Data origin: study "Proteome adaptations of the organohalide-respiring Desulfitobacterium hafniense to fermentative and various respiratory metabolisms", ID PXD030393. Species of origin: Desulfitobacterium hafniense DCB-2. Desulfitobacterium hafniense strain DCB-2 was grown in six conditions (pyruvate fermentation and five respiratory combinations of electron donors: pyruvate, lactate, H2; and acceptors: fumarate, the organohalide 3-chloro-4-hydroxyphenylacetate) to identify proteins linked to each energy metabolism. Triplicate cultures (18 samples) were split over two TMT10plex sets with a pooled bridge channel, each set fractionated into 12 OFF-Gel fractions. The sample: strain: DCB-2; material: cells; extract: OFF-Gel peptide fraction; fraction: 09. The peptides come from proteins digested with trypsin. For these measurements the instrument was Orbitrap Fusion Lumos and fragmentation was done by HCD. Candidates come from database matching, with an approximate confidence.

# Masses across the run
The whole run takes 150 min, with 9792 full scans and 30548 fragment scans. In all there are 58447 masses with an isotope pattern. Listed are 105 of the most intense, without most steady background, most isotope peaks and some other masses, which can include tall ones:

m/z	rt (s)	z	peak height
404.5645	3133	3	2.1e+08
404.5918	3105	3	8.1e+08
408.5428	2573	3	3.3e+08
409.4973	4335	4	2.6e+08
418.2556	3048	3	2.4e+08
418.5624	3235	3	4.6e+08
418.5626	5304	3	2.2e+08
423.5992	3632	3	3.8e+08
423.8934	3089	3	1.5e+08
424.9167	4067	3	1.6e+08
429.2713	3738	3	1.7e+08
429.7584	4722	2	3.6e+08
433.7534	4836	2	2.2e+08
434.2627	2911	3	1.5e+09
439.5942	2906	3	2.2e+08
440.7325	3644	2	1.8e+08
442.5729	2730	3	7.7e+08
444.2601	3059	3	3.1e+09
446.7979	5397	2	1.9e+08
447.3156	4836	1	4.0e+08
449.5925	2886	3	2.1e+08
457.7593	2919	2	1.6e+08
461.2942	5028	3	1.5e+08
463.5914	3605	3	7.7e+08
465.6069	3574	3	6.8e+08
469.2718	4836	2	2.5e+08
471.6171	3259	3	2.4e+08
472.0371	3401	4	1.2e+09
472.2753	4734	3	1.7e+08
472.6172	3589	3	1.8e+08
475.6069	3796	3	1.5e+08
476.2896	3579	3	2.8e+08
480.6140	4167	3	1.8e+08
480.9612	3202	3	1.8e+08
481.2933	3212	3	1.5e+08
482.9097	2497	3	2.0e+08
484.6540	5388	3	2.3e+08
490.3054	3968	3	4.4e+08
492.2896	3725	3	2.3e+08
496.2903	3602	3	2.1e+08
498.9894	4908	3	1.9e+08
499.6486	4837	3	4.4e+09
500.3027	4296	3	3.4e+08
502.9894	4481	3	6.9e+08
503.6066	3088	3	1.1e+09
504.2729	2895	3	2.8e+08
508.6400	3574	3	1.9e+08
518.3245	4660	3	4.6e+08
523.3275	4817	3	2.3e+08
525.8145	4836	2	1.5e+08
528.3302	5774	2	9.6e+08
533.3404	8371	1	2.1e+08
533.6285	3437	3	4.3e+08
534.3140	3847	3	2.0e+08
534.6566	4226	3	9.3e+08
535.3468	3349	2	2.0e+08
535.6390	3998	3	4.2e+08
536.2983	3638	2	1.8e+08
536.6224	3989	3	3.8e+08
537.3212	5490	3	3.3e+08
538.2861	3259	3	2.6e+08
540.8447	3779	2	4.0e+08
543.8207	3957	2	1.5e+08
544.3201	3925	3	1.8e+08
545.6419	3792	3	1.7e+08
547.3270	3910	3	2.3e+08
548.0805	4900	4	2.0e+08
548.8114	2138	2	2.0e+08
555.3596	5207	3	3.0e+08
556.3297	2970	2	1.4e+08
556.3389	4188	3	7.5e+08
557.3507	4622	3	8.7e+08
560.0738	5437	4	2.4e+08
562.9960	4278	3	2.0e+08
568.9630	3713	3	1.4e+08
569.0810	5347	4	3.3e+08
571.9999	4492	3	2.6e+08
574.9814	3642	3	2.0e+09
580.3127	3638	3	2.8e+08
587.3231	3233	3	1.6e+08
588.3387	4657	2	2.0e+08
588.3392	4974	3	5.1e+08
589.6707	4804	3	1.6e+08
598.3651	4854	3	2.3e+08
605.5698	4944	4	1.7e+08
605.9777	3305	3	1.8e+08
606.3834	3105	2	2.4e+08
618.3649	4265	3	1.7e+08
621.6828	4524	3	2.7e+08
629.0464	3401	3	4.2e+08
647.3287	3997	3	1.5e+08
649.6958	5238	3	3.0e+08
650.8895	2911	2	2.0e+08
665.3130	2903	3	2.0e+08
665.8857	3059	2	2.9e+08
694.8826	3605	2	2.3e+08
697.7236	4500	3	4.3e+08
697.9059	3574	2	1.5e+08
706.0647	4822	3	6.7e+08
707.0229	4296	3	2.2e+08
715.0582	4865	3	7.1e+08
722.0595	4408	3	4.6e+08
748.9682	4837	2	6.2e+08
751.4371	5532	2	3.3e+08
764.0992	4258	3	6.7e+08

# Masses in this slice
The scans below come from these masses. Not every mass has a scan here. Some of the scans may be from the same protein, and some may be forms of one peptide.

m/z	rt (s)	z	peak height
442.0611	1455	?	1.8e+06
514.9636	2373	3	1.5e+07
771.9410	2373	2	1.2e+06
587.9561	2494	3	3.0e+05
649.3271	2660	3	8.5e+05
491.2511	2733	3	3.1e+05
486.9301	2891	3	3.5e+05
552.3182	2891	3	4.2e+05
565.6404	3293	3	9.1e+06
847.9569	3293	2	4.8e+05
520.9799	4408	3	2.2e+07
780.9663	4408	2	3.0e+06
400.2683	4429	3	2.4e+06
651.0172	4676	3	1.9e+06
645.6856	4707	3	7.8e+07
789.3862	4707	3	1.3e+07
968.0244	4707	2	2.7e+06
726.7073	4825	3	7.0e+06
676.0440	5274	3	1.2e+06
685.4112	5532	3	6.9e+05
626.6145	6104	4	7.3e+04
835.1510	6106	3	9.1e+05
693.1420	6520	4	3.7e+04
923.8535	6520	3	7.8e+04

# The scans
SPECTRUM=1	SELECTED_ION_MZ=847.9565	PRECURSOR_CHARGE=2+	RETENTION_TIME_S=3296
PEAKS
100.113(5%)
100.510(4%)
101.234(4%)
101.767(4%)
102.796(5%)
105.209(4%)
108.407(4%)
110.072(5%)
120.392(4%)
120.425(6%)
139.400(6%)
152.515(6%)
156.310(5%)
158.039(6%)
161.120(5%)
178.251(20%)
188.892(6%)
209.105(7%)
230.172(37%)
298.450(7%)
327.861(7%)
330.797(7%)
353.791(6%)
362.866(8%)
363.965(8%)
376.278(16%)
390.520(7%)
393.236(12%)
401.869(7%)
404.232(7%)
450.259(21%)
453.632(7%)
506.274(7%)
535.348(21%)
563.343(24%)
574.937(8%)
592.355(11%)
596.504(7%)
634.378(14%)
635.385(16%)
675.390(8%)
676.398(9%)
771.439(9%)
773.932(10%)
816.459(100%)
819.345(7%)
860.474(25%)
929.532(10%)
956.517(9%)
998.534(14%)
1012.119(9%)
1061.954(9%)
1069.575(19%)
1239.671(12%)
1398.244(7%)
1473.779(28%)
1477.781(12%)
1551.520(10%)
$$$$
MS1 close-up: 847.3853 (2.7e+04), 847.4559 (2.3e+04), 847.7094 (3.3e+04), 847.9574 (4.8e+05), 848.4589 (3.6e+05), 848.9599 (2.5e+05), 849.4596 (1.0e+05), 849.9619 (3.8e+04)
Peaks accounted for: 230.172 [cleaved tag], 860.474 [y6-CH4SO], 563.343 [b3], 450.259 [b2], 535.348 [a3], 376.278 [y1], 634.378 [b4], 393.236 [b1], 592.355 [y3], 956.517 [b7], 771.439 [b5], 675.390 [y4-CH4SO], 110.072 [imm(H)]
Candidates:
#1 [TMT6plex]-YGIAHGQM[Oxidation]SEK[TMT6plex]	99%

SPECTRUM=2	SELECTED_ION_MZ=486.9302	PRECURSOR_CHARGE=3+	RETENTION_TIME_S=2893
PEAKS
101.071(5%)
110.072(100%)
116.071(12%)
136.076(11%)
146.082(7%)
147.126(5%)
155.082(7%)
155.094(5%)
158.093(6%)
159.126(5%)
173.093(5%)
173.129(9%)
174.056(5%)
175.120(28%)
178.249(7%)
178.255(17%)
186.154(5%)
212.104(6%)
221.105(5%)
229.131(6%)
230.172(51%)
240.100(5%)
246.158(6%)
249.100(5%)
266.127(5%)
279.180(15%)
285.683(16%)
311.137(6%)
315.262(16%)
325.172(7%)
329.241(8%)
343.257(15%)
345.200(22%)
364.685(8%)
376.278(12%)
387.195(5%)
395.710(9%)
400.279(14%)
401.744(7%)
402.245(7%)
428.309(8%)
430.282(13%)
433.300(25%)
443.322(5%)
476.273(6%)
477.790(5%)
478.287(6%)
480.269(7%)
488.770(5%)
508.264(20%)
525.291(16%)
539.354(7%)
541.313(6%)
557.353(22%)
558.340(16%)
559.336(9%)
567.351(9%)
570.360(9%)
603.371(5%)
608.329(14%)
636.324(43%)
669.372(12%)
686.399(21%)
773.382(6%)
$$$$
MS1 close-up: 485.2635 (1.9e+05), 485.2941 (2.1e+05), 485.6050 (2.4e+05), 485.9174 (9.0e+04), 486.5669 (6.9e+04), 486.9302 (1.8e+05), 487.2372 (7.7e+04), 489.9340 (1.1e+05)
Peaks accounted for: 110.072 [imm(H)], 230.172 [cleaved tag], 636.324 [b3], 175.120 [y1], 345.200 [b1], 686.399 [y6], 508.264 [b2], 558.340 [y5], 608.329 [a3], 430.282 [y4], 669.372 [y6-NH3], 136.076 [imm(Y)], 480.269 [a2], 246.158 [y2], 773.382 [b4], 229.131 [y2-NH3], 158.093 [y1-NH3], 541.313 [y5-NH3], 101.071 [imm(Q)], 387.195 [b4++], 266.127 [QH internal]
Candidates:
#1 [TMT6plex]-DYQHQQALAR	99%

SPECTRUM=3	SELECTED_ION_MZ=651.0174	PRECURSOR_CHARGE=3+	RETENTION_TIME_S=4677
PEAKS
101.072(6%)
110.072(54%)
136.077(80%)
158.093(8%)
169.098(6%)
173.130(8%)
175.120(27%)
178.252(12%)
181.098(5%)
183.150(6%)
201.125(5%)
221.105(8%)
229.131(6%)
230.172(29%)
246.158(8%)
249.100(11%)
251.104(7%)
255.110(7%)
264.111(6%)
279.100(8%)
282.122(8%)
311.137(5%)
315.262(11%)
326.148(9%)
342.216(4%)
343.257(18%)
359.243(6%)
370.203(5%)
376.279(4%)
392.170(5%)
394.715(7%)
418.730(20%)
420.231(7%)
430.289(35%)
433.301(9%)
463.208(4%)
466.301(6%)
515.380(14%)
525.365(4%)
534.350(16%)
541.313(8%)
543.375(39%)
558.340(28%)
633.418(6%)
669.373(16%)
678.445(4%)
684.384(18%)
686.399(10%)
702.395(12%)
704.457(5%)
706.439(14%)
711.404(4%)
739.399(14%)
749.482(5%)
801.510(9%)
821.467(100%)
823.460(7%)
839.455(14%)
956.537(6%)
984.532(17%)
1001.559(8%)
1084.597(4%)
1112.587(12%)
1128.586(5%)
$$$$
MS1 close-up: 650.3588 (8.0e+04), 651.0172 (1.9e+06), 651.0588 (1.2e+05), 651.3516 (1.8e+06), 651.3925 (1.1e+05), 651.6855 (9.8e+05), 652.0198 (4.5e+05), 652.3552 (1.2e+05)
Against scan 2, this peptide measures about 492.26 Da heavier. Shared peaks include scan 2's y1, y2, y5 and y6.
Peaks accounted for: 821.467 [b5], 136.077 [imm(Y)], 110.072 [imm(H)], 543.375 [b3], 430.289 [b2], 230.172 [cleaved tag], 558.340 [y5], 175.120 [y1], 343.257 [b1], 984.532 [b6], 669.373 [y6-NH3], 515.380 [a3], 839.455 [y7], 706.439 [b4], 1112.587 [b7], 315.262 [a1], 686.399 [y6], 541.313 [y5-NH3], 246.158 [y2], 279.100 [YD internal], 158.093 [y1-NH3], 282.122 [QH[Oxidation] internal], 173.130 [SI-CO internal], 420.231 [y7++], 251.104 [YD-CO internal], 229.131 [y2-NH3], 359.243 [y3], 956.537 [a6], 101.072 [imm(Q)], 201.125 [SI internal], 525.365 [b3-H2O], 342.216 [y3-NH3], 1084.597 [a7], 678.445 [a4]
Candidates:
#1 [TMT6plex]-ISIYDYQH[Oxidation]QQALAR	75%
#2 anything else	25%

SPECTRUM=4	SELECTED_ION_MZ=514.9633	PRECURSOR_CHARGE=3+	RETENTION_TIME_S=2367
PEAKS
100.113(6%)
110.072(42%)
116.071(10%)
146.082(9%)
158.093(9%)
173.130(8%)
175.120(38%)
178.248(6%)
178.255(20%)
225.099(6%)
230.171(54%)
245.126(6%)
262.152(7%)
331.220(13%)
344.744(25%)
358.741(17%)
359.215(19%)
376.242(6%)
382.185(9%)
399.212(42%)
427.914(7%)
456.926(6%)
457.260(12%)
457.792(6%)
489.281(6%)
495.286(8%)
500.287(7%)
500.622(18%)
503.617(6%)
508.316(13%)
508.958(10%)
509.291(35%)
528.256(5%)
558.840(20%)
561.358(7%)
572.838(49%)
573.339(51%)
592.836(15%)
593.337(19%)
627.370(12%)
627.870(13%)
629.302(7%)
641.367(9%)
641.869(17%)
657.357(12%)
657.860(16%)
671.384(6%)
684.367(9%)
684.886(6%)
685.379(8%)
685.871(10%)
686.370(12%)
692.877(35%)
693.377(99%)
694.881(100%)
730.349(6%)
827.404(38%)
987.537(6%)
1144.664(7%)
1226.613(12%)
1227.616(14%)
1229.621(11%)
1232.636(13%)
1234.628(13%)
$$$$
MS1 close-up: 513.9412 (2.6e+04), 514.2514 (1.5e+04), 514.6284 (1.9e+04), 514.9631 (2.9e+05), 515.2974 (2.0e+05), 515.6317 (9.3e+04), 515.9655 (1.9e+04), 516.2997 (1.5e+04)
Peaks accounted for: 230.171 [cleaved tag], 573.339 [b6++ isotope], 572.838 [b6++], 110.072 [imm(H)], 399.212 [y3], 827.404 [y7], 175.120 [y1], 509.291 [precursor-NH3+++], 593.337 [y8++ isotope], 359.215 [b1], 358.741 [b2++], 592.836 [y8++], 508.316 [b5++], 331.220 [a1], 508.958 [precursor-H2O+++], 382.185 [y3-NH3], 158.093 [y1-NH3], 641.367 [b7++], 629.302 [y5], 262.152 [y2], 1144.664 [b6], 730.349 [y6], 684.886 [b8++], 245.126 [y2-NH3], 457.792 [b4++], 528.256 [y4]
Candidates:
#1 [TMT6plex]-EK[TMT6plex]PTTEHSR	99%

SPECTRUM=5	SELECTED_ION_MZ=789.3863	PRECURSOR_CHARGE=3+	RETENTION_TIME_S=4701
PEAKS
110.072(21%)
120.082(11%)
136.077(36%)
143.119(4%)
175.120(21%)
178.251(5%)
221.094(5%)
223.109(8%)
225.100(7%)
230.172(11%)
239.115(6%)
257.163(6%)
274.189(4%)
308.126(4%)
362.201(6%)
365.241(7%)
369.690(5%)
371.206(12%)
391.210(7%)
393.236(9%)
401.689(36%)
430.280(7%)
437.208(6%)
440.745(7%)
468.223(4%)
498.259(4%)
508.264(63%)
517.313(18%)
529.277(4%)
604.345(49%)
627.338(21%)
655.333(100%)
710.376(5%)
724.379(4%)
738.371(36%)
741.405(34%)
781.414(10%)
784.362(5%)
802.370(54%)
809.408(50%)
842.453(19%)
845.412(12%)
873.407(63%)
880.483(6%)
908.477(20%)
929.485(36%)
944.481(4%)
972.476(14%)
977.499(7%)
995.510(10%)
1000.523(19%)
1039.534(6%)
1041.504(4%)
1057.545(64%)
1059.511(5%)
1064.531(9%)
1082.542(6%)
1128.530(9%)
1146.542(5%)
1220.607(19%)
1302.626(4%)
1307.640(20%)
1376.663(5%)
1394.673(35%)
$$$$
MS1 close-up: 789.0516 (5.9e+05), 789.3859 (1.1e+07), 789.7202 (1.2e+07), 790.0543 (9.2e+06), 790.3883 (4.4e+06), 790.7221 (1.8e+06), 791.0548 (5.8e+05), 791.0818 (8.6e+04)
Peaks accounted for: 655.333 [b3], 1057.545 [y11], 873.407 [b5], 508.264 [b2], 802.370 [b4], 809.408 [b5-CH4SO], 604.345 [y6], 136.077 [imm(Y)], 738.371 [y15-H2O++], 929.485 [y9], 1394.673 [y14], 741.405 [y7], 627.338 [a3], 175.120 [y1], 110.072 [imm(H)], 1307.640 [y13], 908.477 [b6-CH4SO], 842.453 [y8], 1220.607 [y12], 1000.523 [y10], 517.313 [y5], 972.476 [b6], 845.412 [a5], 371.206 [y7++], 230.172 [cleaved tag], 120.082 [imm(F)], 995.510 [b7-CH4SO], 393.236 [b1], 1128.530 [b8-H2O], 430.280 [y4], 365.241 [a1], 225.100 [HS internal], 257.163 [y2-NH3], 362.201 [y7-H2O++], 437.208 [VSSY internal], 1082.542 [b8-CH4SO], 239.115 [TH internal], 1039.534 [y11-H2O], 1376.663 [y14-H2O], 221.094 [YG internal], 784.362 [b4-H2O], 1146.542 [b8], 1059.511 [b7], 308.126 [SYG internal], 529.277 [y11++], 1041.504 [b7-H2O], 724.379 [y7-NH3], 1302.626 [b10-CH4SO], 274.189 [y2], 944.481 [a6]
Candidates:
#1 [TMT6plex]-YDFM[Oxidation]AVSSYGASTHSSGVVR	99%

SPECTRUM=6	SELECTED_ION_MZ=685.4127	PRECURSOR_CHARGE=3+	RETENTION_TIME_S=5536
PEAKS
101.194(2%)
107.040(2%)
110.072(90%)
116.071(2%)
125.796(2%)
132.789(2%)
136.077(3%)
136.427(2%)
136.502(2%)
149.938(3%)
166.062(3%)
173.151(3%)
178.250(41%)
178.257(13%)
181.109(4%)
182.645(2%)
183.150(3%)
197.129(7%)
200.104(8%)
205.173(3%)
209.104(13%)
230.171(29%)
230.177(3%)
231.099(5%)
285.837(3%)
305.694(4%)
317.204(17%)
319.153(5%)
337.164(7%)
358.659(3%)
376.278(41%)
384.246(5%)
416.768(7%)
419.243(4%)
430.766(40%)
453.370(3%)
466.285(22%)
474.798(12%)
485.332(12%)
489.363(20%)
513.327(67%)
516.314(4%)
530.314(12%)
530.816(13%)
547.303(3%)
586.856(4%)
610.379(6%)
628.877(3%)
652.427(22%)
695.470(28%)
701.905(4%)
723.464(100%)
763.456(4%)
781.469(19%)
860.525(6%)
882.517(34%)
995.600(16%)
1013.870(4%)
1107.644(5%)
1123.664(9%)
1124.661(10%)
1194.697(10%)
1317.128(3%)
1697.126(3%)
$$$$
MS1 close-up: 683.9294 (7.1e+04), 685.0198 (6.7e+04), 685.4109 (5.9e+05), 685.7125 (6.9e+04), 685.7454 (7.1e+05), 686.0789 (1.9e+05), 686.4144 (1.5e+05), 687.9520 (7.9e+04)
Peaks accounted for: 723.464 [b5], 110.072 [imm(H)], 513.327 [b3], 376.278 [y1], 430.766 [b6++], 882.517 [y5], 230.171 [cleaved tag], 695.470 [a5], 652.427 [y3], 466.285 [b7++], 489.363 [y2], 781.469 [y4], 317.204 [b1], 995.600 [y6], 209.104 [HA internal], 530.816 [b8++ isotope], 530.314 [b8++], 485.332 [a3], 1194.697 [y8], 1124.661 [y7 isotope], 1123.664 [y7], 200.104 [AQ internal], 197.129 [PV internal], 337.164 [HAQ internal], 860.525 [b6], 610.379 [b4], 231.099 [TE internal], 419.243 [PLHA internal], 586.856 [b9++], 181.109 [HA-CO internal], 763.456 [y4-H2O], 701.905 [b11++], 547.303 [PLHAQ internal], 136.077 [imm(Y)]
Candidates:
#1 [TMT6plex]-SPVPLHAQLTEYIK[TMT6plex]	99%

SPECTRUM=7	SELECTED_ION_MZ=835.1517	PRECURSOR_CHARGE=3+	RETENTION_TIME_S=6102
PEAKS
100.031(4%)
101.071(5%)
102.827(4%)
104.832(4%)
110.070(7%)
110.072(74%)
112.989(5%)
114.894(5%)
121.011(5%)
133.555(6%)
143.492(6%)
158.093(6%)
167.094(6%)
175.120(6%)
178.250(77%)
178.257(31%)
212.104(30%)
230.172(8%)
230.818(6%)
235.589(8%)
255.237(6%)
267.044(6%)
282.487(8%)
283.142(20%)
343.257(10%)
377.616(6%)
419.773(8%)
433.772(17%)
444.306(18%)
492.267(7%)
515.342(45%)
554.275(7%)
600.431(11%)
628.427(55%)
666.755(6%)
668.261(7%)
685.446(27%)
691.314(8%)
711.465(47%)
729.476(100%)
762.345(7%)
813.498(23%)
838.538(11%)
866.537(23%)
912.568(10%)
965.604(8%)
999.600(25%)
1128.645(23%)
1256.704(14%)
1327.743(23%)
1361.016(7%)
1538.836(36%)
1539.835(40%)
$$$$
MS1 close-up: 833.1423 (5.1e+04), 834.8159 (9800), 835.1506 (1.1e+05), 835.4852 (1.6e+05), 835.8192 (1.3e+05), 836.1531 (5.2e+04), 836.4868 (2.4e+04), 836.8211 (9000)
Peaks accounted for: 729.476 [b5], 110.072 [imm(H)], 628.427 [b4], 711.465 [b5-H2O], 515.342 [b3], 1539.835 [y14 isotope], 1538.836 [y14], 212.104 [PN internal], 685.446 [y6], 999.600 [y9], 1327.743 [y12], 813.498 [y7], 866.537 [b6], 1128.645 [y10], 283.142 [PNA internal], 444.306 [b2], 433.772 [b6++], 1256.704 [y11], 600.431 [a4], 838.538 [a6], 343.257 [b1], 912.568 [y8], 965.604 [b7], 230.172 [cleaved tag], 175.120 [y1], 158.093 [y1-NH3], 101.071 [imm(Q)]
Candidates:
#1 [TMT6plex]-ITAITHVPNAQESVQGIINLR	95%

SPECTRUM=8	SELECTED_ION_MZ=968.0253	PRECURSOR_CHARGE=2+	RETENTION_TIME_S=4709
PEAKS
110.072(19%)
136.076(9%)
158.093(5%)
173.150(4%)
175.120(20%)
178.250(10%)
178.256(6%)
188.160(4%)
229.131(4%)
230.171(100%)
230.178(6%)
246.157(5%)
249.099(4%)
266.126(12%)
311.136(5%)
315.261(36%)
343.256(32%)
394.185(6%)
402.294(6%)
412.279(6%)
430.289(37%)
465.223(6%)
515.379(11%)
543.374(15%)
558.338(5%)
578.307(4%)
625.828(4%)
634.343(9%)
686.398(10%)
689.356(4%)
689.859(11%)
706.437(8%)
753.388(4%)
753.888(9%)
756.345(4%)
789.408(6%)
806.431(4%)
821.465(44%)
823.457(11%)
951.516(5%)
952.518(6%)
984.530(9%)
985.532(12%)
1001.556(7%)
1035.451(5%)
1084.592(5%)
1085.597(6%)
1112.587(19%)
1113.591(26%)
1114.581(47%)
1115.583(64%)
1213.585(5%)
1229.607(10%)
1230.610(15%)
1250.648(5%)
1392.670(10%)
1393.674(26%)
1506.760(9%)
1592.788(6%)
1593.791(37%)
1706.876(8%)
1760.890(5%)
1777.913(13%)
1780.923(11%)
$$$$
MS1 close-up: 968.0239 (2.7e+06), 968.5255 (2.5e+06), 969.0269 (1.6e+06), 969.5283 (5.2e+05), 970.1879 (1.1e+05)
Relative to scan 2, this peptide measures about 476.27 Da heavier. The peaks in common include that scan's y1, y2, y5 and y6. Shifted by that mass: scan 2's b1 to 821.465 (b5 here), b2 to 984.530 (b6 here), b3 to 1112.587 (b7 here).
Peaks accounted for: 230.171 [cleaved tag], 1115.583 [y9 isotope], 1114.581 [y9], 821.465 [b5], 430.289 [b2], 315.261 [a1], 343.256 [b1], 175.120 [y1], 1112.587 [b7], 110.072 [imm(H)], 1230.610 [y10 isotope], 543.374 [b3], 266.126 [QH internal], 823.457 [y7], 515.379 [a3], 1229.607 [y10], 1392.670 [y11], 686.398 [y6], 984.530 [b6], 136.076 [imm(Y)], 706.437 [b4], 394.185 [QHQ internal], 1592.788 [y13], 952.518 [y8 isotope], 1085.597 [a7 isotope], 465.223 [HQQA internal], 402.294 [a2], 412.279 [b2-H2O], 1084.592 [a7], 951.516 [y8], 246.157 [y2], 558.338 [y5], 158.093 [y1-NH3], 689.356 [b9++], 806.431 [y7-NH3], 753.388 [b10++], 229.131 [y2-NH3]
Candidates:
#1 [TMT6plex]-ISIYDYQHQQALAR	99%

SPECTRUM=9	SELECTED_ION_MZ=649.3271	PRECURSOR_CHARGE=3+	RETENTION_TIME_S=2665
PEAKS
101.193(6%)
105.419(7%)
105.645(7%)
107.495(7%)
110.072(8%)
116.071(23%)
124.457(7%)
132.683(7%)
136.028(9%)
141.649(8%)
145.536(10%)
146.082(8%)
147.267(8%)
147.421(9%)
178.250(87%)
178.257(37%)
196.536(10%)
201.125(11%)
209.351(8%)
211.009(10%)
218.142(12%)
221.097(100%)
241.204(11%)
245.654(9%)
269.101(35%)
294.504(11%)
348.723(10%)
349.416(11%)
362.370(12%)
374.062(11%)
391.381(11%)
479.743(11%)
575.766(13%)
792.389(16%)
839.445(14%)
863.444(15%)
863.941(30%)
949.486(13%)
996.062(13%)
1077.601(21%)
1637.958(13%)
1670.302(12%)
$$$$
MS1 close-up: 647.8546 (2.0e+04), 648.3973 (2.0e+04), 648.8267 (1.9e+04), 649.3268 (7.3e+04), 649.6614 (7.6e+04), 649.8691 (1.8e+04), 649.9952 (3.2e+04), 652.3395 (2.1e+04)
Peaks accounted for: none made
Candidates: no reliable match

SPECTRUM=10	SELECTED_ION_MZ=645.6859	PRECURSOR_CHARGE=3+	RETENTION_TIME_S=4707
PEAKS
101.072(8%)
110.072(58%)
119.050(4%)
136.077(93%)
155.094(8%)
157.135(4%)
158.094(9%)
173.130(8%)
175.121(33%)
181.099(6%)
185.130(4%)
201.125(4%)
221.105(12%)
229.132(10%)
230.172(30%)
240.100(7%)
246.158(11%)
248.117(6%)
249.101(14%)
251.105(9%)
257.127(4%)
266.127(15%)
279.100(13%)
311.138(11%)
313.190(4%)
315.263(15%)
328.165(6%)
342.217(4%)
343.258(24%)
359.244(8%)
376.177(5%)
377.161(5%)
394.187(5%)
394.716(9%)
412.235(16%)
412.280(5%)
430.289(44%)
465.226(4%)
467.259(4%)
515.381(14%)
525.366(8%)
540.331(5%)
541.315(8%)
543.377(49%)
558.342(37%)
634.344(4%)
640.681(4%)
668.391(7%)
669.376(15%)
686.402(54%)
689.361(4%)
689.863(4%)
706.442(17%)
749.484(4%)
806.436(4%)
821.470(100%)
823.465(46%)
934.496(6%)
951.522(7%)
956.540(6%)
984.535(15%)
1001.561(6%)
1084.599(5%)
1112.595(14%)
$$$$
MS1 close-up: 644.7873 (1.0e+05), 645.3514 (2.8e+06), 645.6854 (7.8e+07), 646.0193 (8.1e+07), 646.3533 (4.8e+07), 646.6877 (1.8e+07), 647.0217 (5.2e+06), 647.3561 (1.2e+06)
The same neutral mass as scan 8, in a different charge state and at about the same time. The peaks in common include scan 8's b7, b9++, y1, y2, y5, y6, y7 and y8.
Peaks accounted for: 821.470 [b5], 136.077 [imm(Y)], 110.072 [imm(H)], 686.402 [y6], 543.377 [b3], 823.465 [y7], 430.289 [b2], 558.342 [y5], 175.121 [y1], 230.172 [cleaved tag], 343.258 [b1], 706.442 [b4], 412.235 [y7++], 984.535 [b6], 266.127 [QH internal], 669.376 [y6-NH3], 315.263 [a1], 1112.595 [b7], 515.381 [a3], 279.100 [YD internal], 246.158 [y2], 229.132 [y2-NH3], 251.105 [YD-CO internal], 158.094 [y1-NH3], 359.244 [y3], 173.130 [SI-CO internal], 541.315 [y5-NH3], 101.072 [imm(Q)], 525.366 [b3-H2O], 951.522 [y8], 934.496 [y8-NH3], 328.165 [QQA internal], 956.540 [a6], 394.187 [QHQ internal], 412.280 [b2-H2O], 1084.599 [a7], 465.226 [HQQA internal], 257.127 [QQ internal], 689.863 [b9++ isotope], 342.217 [y3-NH3], 806.436 [y7-NH3], 689.361 [b9++], 201.125 [SI internal], 157.135 [AL-CO internal], 313.190 [QAL internal], 185.130 [AL internal]
Candidates:
#1 [TMT6plex]-ISIYDYQHQQALAR	99%

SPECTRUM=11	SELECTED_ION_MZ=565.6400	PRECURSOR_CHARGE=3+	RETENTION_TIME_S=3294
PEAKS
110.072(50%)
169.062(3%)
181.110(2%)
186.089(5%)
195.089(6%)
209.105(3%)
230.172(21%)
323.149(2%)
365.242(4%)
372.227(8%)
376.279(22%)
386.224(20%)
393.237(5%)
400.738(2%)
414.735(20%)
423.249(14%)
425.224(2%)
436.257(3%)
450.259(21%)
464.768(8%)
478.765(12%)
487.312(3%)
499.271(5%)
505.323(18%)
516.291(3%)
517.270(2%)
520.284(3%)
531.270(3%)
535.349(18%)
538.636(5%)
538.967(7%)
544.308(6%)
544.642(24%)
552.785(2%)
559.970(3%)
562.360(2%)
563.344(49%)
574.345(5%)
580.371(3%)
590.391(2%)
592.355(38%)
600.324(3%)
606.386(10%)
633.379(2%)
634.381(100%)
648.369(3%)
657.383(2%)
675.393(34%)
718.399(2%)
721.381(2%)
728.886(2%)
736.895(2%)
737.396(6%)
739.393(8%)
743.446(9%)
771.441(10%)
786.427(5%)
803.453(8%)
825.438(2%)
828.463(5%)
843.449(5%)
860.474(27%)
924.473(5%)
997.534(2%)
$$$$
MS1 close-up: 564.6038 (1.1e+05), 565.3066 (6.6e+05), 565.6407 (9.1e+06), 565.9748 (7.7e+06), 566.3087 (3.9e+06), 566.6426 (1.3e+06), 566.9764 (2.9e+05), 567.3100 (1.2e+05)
Same neutral mass as scan 1, at another charge and at about the same time. The peaks in common include scan 1's b1, b2, b3, b4, b5, y1 and y3.
Peaks accounted for: 634.381 [b4], 110.072 [imm(H)], 563.344 [b3], 592.355 [y3], 675.393 [y4-CH4SO], 860.474 [y6-CH4SO], 376.279 [y1], 230.172 [cleaved tag], 450.259 [b2], 414.735 [b6++], 386.224 [b5++], 505.323 [y2], 535.349 [a3], 478.765 [b7++], 771.441 [b5], 606.386 [a4], 743.446 [a5], 739.393 [y4], 803.453 [y5-CH4SO], 544.308 [precursor-CH4SO+++], 195.089 [HG internal], 393.237 [b1], 828.463 [b6], 186.089 [GQ internal], 499.271 [y7-CH4SO++], 924.473 [y6], 574.345 [y3-H2O], 365.242 [a1], 209.105 [AH internal], 487.312 [y2-H2O], 559.970 [precursor-NH3+++], 531.270 [y7++], 181.110 [AH-CO internal], 323.149 [HGQ internal], 997.534 [y7-CH4SO], 721.381 [y4-H2O], 425.224 [y5-H2O++]
Candidates:
#1 [TMT6plex]-YGIAHGQM[Oxidation]SEK[TMT6plex]	99%

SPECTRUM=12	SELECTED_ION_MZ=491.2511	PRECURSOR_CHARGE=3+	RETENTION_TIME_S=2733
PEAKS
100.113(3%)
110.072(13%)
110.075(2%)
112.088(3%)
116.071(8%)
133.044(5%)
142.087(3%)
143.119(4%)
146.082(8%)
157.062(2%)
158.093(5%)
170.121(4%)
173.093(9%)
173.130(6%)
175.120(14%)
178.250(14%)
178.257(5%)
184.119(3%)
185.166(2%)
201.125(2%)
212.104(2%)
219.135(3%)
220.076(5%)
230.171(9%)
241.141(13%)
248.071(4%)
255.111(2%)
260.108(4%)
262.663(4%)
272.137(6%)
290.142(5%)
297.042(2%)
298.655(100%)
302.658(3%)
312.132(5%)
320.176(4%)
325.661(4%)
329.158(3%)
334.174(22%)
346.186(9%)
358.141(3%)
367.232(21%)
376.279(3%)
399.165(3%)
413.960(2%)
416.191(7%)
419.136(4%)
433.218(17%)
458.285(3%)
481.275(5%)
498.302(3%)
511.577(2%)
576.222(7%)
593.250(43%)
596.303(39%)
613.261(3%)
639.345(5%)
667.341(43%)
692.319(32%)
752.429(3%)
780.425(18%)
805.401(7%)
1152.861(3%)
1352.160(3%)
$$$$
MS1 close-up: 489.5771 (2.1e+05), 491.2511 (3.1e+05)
Peaks accounted for: 298.655 [b3++], 667.341 [b4], 593.250 [y5], 596.303 [b3], 692.319 [y6], 334.174 [b4++], 367.232 [b1], 780.425 [b5], 433.218 [y4], 175.120 [y1], 110.072 [imm(H)], 241.141 [b2++], 230.171 [cleaved tag], 346.186 [y3], 805.401 [y7], 576.222 [y5-NH3], 416.191 [y4-NH3], 272.137 [y2-NH3], 158.093 [y1-NH3], 220.076 [C[Carbamidomethyl]S-CO internal], 290.142 [b3-NH3++], 481.275 [b2], 133.044 [imm(C(cam))], 639.345 [a4], 325.661 [b4-NH3++], 419.136 [C[Carbamidomethyl]SGN internal], 248.071 [C[Carbamidomethyl]S internal], 260.108 [VC[Carbamidomethyl] internal], 752.429 [a5], 112.088 [imm(R-NH3)], 329.158 [y3-NH3], 184.119 [b1++]
Candidates:
#1 [TMT6plex]-HNDALVC[Carbamidomethyl]SGNR	99%

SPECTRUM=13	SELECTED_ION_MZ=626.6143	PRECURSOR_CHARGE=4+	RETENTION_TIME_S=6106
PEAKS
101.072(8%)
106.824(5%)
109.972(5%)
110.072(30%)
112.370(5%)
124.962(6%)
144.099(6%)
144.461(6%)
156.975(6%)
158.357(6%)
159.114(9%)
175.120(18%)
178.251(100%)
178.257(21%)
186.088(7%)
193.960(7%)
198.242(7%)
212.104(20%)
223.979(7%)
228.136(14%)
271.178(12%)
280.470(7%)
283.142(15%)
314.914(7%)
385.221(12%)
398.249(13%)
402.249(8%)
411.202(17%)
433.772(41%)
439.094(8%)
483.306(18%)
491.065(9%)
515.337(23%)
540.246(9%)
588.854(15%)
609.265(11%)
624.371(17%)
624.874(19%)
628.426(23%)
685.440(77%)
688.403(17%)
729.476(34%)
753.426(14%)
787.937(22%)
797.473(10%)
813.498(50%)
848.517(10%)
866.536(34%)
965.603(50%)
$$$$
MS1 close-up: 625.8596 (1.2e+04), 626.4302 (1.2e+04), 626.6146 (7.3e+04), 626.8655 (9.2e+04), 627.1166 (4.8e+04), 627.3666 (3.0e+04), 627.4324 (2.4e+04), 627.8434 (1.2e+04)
Same neutral mass as scan 7, at another charge and at about the same time. Recurring here: scan 7's b4, b5, b6, b6++, b7, y1, y6 and y7.
Peaks accounted for: 685.440 [y6], 965.603 [b7], 813.498 [y7], 433.772 [b6++], 866.536 [b6], 729.476 [b5], 110.072 [imm(H)], 628.426 [b4], 515.337 [b3], 212.104 [PN internal], 624.874 [b10++ isotope], 483.306 [b7++], 175.120 [y1], 411.202 [PNAQ internal], 688.403 [b11++], 624.371 [b10++], 283.142 [PNA internal], 588.854 [b9++], 228.136 [VQ internal], 385.221 [y3-NH3], 271.178 [y2-NH3], 848.517 [b6-H2O], 540.246 [PNAQE internal], 101.072 [imm(Q)], 402.249 [y3], 186.088 [NA internal]
Candidates:
#1 [TMT6plex]-ITAITHVPNAQESVQGIINLR	99%

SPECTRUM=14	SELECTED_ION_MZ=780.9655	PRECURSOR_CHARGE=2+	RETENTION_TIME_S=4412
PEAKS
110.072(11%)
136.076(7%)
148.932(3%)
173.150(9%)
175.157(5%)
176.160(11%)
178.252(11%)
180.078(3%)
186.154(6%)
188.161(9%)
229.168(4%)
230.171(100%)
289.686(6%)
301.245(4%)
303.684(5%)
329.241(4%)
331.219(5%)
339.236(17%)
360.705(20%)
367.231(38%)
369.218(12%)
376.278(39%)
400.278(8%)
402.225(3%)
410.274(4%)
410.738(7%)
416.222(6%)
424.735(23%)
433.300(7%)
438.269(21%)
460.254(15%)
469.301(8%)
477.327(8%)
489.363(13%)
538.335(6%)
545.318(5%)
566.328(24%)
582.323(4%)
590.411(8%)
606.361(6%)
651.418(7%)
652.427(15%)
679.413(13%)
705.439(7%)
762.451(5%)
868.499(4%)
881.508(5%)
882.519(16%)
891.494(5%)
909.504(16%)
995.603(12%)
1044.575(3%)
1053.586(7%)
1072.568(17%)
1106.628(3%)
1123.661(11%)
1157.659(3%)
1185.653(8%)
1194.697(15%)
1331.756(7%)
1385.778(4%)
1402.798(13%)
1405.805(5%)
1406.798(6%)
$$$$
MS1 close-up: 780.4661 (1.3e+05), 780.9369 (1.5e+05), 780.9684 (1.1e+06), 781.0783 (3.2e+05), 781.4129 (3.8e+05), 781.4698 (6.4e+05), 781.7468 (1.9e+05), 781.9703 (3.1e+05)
Relative to scan 6, the neutral mass is about 493.30 Da lighter. The peaks in common include that scan's y1, y2, y3, y5, y6, y7 and y8. Moved by the same mass: that scan's b6 to 367.231 (b1 here).
Peaks accounted for: 230.171 [cleaved tag], 376.278 [y1], 367.231 [b1], 566.328 [b3], 438.269 [b2], 339.236 [a1], 1072.568 [b7], 909.504 [b6], 882.519 [y5], 652.427 [y3], 1194.697 [y8], 489.363 [y2], 679.413 [b4], 995.603 [y6], 1123.661 [y7], 110.072 [imm(H)], 1185.653 [b8], 136.076 [imm(Y)], 651.418 [a4], 538.335 [a3], 881.508 [a6], 762.451 [b5-H2O], 891.494 [b6-H2O], 410.274 [a2], 1106.628 [y7-NH3], 1044.575 [a7], 1157.659 [a8]
Candidates:
#1 [TMT6plex]-HAQLTEYIK[TMT6plex]	99%

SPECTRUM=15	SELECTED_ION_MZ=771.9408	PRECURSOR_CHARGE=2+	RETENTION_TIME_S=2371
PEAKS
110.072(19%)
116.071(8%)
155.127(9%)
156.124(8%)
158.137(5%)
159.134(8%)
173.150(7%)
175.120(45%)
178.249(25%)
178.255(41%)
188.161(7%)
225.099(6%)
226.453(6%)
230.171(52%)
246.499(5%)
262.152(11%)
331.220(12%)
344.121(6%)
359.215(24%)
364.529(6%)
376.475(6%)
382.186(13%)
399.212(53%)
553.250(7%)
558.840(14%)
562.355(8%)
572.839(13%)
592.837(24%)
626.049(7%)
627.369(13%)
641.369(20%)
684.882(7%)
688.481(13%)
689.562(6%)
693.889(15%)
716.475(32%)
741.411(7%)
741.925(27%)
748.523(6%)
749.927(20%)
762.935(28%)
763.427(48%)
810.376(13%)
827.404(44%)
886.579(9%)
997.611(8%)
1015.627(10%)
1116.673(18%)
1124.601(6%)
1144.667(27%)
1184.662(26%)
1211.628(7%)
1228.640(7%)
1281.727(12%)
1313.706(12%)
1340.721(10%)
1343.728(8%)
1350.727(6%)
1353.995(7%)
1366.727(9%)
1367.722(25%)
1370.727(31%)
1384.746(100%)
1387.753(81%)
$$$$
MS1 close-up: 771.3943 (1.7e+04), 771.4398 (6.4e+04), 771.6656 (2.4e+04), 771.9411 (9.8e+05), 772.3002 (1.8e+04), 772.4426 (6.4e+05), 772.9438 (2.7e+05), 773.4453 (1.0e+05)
The same neutral mass as scan 4, in a different charge state and at about the same time. Recurring here: scan 4's b6++, b7++, b8++, y1, y2, y3, y7 and y8++.
Peaks accounted for: 399.212 [y3], 230.171 [cleaved tag], 763.427 [precursor-NH3++], 175.120 [y1], 827.404 [y7], 716.475 [b2], 762.935 [precursor-H2O++], 1144.667 [b6], 1184.662 [y8], 592.837 [y8++], 359.215 [b1], 641.369 [b7++], 110.072 [imm(H)], 1116.673 [a6], 382.186 [y3-NH3], 572.839 [b6++], 688.481 [a2], 810.376 [y7-NH3], 331.220 [a1], 1281.727 [b7], 262.152 [y2], 1015.627 [b5], 997.611 [b5-H2O], 684.882 [b8++], 225.099 [HS internal]
Candidates:
#1 [TMT6plex]-EK[TMT6plex]PTTEHSR	99%

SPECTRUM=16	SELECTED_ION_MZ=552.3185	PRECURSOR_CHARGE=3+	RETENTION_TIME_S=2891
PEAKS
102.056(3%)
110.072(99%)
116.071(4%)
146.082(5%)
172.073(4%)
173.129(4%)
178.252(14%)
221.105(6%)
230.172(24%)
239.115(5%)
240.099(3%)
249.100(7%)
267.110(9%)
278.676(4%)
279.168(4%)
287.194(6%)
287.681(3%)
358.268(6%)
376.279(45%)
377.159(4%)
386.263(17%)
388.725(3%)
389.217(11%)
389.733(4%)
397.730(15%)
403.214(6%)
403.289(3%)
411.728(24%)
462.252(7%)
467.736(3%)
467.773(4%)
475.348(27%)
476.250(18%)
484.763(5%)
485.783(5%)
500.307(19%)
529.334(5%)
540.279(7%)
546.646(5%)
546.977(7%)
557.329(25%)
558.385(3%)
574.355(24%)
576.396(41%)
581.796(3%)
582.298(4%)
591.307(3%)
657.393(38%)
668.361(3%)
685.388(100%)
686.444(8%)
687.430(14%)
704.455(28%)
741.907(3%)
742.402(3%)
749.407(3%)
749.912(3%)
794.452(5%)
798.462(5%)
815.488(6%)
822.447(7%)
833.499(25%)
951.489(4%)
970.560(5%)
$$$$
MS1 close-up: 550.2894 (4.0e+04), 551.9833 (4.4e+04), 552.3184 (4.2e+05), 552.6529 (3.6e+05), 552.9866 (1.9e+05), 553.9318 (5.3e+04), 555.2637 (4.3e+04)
Peaks accounted for: 685.388 [b5], 110.072 [imm(H)], 376.279 [y1], 576.396 [y3], 657.393 [a5], 704.455 [y4], 475.348 [y2], 557.329 [b4], 833.499 [y5], 411.728 [b6++], 230.172 [cleaved tag], 500.307 [b3], 476.250 [b7++], 386.263 [b2], 687.430 [y4-NH3], 267.110 [HE internal], 686.444 [y4-H2O], 540.279 [b8++], 546.977 [precursor-NH3+++ isotope], 822.447 [b6], 249.100 [HE-H2O internal], 815.488 [y5-H2O], 358.268 [a2], 403.214 [b6-NH3++], 287.194 [b1], 239.115 [HE-CO internal], 529.334 [a4], 485.783 [y6++], 794.452 [a6], 970.560 [y6], 546.646 [precursor-NH3+++], 951.489 [b7], 582.298 [b9-H2O++ isotope], 172.073 [NG internal], 558.385 [y3-H2O], 467.736 [b7-NH3++], 581.796 [b9-H2O++], 668.361 [b5-NH3], 102.056 [imm(E)]
Candidates:
#1 [TMT6plex]-GVNGQHEQTVK[TMT6plex]	99%

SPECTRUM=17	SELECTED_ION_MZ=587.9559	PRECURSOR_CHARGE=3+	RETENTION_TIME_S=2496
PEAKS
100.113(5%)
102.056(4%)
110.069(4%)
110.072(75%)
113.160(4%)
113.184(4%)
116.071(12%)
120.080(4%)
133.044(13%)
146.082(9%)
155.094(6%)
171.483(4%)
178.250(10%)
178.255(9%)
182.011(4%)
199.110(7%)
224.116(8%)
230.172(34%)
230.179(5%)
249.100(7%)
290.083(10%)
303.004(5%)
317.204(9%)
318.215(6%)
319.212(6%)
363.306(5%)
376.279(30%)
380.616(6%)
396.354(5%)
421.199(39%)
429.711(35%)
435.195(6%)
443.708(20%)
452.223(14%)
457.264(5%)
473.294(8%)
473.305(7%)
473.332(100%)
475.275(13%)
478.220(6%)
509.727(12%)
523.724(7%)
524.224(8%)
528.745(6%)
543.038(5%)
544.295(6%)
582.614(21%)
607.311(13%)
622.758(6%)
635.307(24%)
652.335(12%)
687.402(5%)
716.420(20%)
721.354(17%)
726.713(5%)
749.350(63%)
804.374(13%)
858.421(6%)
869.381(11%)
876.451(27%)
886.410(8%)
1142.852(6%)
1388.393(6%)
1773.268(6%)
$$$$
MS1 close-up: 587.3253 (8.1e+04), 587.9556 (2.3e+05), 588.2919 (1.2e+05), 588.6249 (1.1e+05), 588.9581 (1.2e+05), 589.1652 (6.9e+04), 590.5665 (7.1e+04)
Peaks accounted for: 473.332 [y2], 110.072 [imm(H)], 749.350 [b5], 230.172 [cleaved tag], 376.279 [y1], 876.451 [y5], 635.307 [b4], 443.708 [b6++], 716.420 [y4], 721.354 [a5], 133.044 [imm(C(cam))], 607.311 [a4], 475.275 [b3], 869.381 [b6-NH3], 290.083 [C[Carbamidomethyl]E internal], 317.204 [b1], 524.224 [b7++ isotope], 886.410 [b6], 523.724 [b7++], 435.195 [b6-NH3++], 457.264 [b3-H2O], 102.056 [imm(E)]
Candidates:
#1 [TMT6plex]-SGTC[Carbamidomethyl]NHC[Carbamidomethyl]ENPK[TMT6plex]	99%

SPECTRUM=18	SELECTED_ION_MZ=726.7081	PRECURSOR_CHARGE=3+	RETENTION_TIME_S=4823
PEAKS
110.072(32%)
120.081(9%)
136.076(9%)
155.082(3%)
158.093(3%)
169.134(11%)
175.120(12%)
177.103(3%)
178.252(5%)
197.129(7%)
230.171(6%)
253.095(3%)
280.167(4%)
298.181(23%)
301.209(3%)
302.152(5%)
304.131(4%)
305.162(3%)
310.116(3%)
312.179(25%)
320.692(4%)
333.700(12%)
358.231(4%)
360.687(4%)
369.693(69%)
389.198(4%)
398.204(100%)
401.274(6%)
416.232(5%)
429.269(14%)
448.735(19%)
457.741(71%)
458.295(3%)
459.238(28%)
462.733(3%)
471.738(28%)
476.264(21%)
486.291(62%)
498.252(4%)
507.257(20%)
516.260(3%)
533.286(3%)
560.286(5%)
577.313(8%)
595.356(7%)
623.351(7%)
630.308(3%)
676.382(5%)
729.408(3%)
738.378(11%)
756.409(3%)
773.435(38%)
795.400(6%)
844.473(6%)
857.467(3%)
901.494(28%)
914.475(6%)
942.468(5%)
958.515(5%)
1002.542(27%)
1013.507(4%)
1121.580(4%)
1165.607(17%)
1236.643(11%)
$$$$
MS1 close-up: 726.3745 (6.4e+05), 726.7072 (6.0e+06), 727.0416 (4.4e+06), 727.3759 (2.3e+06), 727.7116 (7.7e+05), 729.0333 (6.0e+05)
Peaks accounted for: 398.204 [b7++], 369.693 [b6++], 486.291 [b4], 773.435 [y7], 110.072 [imm(H)], 459.238 [y4-NH3], 471.738 [b8++], 901.494 [y9], 1002.542 [y10], 312.179 [b5++], 298.181 [PVT internal], 476.264 [y4], 507.257 [b9++], 1165.607 [y11], 429.269 [b3], 175.120 [y1], 1236.643 [y12], 169.134 [PV-CO internal], 738.378 [b6], 120.081 [imm(F)], 136.076 [imm(Y)], 577.313 [y5], 595.356 [a5], 623.351 [b5], 197.129 [PV internal], 844.473 [y8], 230.171 [cleaved tag], 914.475 [a8], 795.400 [b7], 401.274 [a3], 676.382 [y6], 942.468 [b8], 302.152 [PGF internal], 560.286 [y5-NH3], 358.231 [b2], 1013.507 [b9], 389.198 [b7-H2O++], 498.252 [b9-H2O++], 280.167 [PVT-H2O internal], 360.687 [b6-H2O++], 458.295 [a4], 155.082 [PG internal], 301.209 [b1], 462.733 [b8-H2O++], 158.093 [y1-NH3], 305.162 [y2-NH3], 253.095 [HD internal], 310.116 [GHD internal], 630.308 [b11-H2O++], 756.409 [y7-NH3]
Candidates:
#1 [TMT6plex]-AGAGHDGFAYTGAPVTPGFR	99%

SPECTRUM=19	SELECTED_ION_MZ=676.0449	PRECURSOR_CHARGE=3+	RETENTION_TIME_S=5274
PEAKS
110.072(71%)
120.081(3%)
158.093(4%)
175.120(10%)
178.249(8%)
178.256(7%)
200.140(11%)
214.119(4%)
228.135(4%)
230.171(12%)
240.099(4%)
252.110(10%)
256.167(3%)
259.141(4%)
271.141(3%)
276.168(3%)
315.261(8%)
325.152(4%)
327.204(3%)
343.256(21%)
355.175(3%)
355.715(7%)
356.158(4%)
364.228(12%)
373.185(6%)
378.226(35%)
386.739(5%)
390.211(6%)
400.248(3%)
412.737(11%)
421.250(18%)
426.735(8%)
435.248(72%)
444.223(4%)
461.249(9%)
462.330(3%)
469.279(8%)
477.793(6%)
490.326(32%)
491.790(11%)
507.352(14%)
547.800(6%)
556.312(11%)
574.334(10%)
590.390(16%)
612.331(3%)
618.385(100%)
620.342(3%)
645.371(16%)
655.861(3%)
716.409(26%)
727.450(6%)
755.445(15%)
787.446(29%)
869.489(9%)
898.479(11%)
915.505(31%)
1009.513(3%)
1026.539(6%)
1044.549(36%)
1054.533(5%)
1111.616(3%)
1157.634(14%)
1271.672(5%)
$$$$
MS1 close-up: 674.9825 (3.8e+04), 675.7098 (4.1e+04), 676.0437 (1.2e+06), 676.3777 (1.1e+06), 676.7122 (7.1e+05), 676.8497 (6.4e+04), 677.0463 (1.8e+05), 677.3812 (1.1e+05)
Peaks accounted for: 618.385 [b3], 435.248 [b5++], 110.072 [imm(H)], 1044.549 [y10], 378.226 [b4++], 490.326 [b2], 915.505 [y9], 787.446 [y8], 716.409 [y7], 343.256 [b1], 590.390 [a3], 645.371 [y6], 755.445 [b4], 1157.634 [y11], 230.171 [cleaved tag], 556.312 [b7++], 491.790 [b6++], 200.140 [NI-CO internal], 898.479 [y9-NH3], 252.110 [HN internal], 574.334 [y5], 175.120 [y1], 461.249 [y4], 869.489 [b5], 315.261 [a1], 426.735 [b5-NH3++], 373.185 [y3-NH3], 390.211 [y3], 727.450 [a4], 1026.539 [y10-H2O], 547.800 [b7-NH3++], 1271.672 [y12], 259.141 [y2-NH3], 228.135 [NI internal], 158.093 [y1-NH3], 444.223 [y4-NH3], 214.119 [AAA internal], 120.081 [imm(F)], 462.330 [a2], 620.342 [b8++], 271.141 [QAA internal], 276.168 [y2], 327.204 [AAAL internal], 256.167 [AAL internal], 1111.616 [b7], 655.861 [b9++]
Candidates:
#1 [TMT6plex]-IFQHNIEQAAALANTR	99%

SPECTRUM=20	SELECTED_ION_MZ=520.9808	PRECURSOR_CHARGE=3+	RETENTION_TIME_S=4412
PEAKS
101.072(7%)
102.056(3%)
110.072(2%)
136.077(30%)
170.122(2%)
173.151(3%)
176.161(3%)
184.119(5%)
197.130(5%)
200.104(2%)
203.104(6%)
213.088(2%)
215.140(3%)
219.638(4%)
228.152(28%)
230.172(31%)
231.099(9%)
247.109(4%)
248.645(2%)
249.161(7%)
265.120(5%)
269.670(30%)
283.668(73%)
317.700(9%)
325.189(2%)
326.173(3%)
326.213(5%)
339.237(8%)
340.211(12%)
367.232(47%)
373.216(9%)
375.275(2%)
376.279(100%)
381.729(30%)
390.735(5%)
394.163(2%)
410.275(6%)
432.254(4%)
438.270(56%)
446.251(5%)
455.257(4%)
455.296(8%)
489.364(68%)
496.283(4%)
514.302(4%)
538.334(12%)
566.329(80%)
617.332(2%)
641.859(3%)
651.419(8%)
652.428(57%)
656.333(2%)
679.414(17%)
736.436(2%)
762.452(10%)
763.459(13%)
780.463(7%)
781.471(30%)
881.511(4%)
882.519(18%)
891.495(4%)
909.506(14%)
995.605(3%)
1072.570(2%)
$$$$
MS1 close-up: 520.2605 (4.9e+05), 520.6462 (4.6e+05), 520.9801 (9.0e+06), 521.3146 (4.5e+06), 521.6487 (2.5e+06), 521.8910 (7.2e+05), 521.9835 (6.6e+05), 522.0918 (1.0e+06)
Same neutral mass as scan 14, at another charge and at about the same time. Recurring here: scan 14's b4, b6, b7, y1, y2, y3, y5 and y6.
Peaks accounted for: 376.279 [y1], 566.329 [b3], 283.668 [b3++], 489.364 [y2], 652.428 [y3], 438.270 [b2], 367.232 [b1], 230.172 [cleaved tag], 781.471 [y4], 136.077 [imm(Y)], 381.729 [b5-H2O++], 882.519 [y5], 679.414 [b4], 909.506 [b6], 763.459 [y4-H2O], 538.334 [a3], 340.211 [b4++], 762.452 [b5-H2O], 231.099 [TE internal], 339.237 [a1], 651.419 [a4], 780.463 [b5], 101.072 [imm(Q)], 203.104 [TE-CO internal], 410.275 [a2], 390.735 [b5++], 197.130 [LT-H2O internal], 446.251 [b6-H2O++], 184.119 [b1++], 219.638 [b2++], 881.511 [a6], 891.495 [b6-H2O], 455.257 [b6++], 102.056 [imm(E)], 215.140 [LT internal], 995.605 [y6], 200.104 [AQ internal], 213.088 [TE-H2O internal], 1072.570 [b7], 394.163 [TEY internal], 110.072 [imm(H)]
Candidates:
#1 [TMT6plex]-HAQLTEYIK[TMT6plex]	99%

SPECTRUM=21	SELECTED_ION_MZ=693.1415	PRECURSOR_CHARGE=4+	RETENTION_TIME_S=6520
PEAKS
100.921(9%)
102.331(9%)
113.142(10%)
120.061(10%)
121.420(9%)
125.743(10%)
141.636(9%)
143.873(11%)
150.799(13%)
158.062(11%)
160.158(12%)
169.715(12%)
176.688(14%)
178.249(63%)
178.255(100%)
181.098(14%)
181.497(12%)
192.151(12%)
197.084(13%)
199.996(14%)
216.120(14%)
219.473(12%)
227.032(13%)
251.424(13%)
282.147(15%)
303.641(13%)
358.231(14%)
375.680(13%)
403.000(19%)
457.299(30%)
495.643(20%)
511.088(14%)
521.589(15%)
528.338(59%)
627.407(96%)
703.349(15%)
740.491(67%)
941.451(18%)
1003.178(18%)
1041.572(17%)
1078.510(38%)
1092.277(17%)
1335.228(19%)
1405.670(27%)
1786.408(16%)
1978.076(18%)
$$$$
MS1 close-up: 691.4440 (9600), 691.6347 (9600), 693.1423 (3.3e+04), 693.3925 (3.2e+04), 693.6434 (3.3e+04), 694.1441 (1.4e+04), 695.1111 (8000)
Peaks accounted for: 627.407 [b4], 740.491 [b5], 528.338 [b3], 1078.510 [y8], 457.299 [b2], 1405.670 [y11], 941.451 [y7], 358.231 [b1]
Candidates:
#1 [TMT6plex]-QVAVLVPTTILAQQHFNTFQER	90%

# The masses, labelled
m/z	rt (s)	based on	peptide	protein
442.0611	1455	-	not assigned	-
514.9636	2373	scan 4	[TMT6plex]-EK[TMT6plex]PTTEHSR	CheW protein (B8FPD4)
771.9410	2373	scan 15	[TMT6plex]-EK[TMT6plex]PTTEHSR	CheW protein (B8FPD4)
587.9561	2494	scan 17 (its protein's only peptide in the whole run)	[TMT6plex]-SGTC[Carbamidomethyl]NHC[Carbamidomethyl]ENPK[TMT6plex]	Dimethylsulfoxide reductase, chain B (B8FR74) (rests on one peptide)
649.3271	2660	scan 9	not assigned	-
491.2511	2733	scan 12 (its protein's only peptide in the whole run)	[TMT6plex]-HNDALVC[Carbamidomethyl]SGNR	Uncharacterized protein (B8FZU1) (rests on one peptide)
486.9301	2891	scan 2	[TMT6plex]-DYQHQQALAR	Outer membrane efflux protein (B8FWI2)
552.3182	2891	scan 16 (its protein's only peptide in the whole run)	[TMT6plex]-GVNGQHEQTVK[TMT6plex]	3D domain protein (B8FY34) (rests on one peptide)
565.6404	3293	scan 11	[TMT6plex]-YGIAHGQM[Oxidation]SEK[TMT6plex]	mfd
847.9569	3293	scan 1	[TMT6plex]-YGIAHGQM[Oxidation]SEK[TMT6plex]	mfd
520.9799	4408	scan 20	[TMT6plex]-HAQLTEYIK[TMT6plex]	Transcriptional regulator, GntR family (B8FXN5)
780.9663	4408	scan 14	[TMT6plex]-HAQLTEYIK[TMT6plex]	Transcriptional regulator, GntR family (B8FXN5)
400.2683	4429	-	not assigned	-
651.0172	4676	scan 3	[TMT6plex]-ISIYDYQH[Oxidation]QQALAR (uncertain)	Outer membrane efflux protein (B8FWI2), if the peptide is right
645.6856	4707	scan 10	[TMT6plex]-ISIYDYQHQQALAR	Outer membrane efflux protein (B8FWI2)
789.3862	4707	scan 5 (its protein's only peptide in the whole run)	[TMT6plex]-YDFM[Oxidation]AVSSYGASTHSSGVVR	Hypoxanthine phosphoribosyltransferase (B8FNW6) (rests on one peptide)
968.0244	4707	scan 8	[TMT6plex]-ISIYDYQHQQALAR	Outer membrane efflux protein (B8FWI2)
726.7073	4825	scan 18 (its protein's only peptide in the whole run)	[TMT6plex]-AGAGHDGFAYTGAPVTPGFR	methylaspartate ammonia-lyase (B8FVK3) (rests on one peptide)
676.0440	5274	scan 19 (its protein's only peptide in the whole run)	[TMT6plex]-IFQHNIEQAAALANTR	Zinc finger SWIM domain protein (B8FRC7) (rests on one peptide)
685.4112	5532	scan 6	[TMT6plex]-SPVPLHAQLTEYIK[TMT6plex]	Transcriptional regulator, GntR family (B8FXN5)
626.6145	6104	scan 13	[TMT6plex]-ITAITHVPNAQESVQGIINLR	CheW protein (B8FPD4)
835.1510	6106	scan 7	[TMT6plex]-ITAITHVPNAQESVQGIINLR	CheW protein (B8FPD4)
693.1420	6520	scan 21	[TMT6plex]-QVAVLVPTTILAQQHFNTFQER	mfd
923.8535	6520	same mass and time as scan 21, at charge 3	[TMT6plex]-QVAVLVPTTILAQQHFNTFQER	mfd

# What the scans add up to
- Scans 1, 11 and 21: 2 peptides of Transcription-repair-coupling factor (mfd, B8FZB7). These scans cover residues 698-719 and 885-895 of its 1197 residues.
- Scans 2, 8 and 10: 2 peptides of Outer membrane efflux protein (Dhaf_4479, B8FWI2). These scans cover residues 90-103 of its 395 residues. Scan 3 may belong here too.
- Scans 4, 7, 13 and 15: 2 peptides of CheW protein (Dhaf_1611, B8FPD4). These scans cover residues 26-46 and 63-71 of its 141 residues.
- Scans 6, 14 and 20: 2 peptides of Transcriptional regulator, GntR family (Dhaf_4635, B8FXN5). These scans cover residues 7-20 of its 250 residues.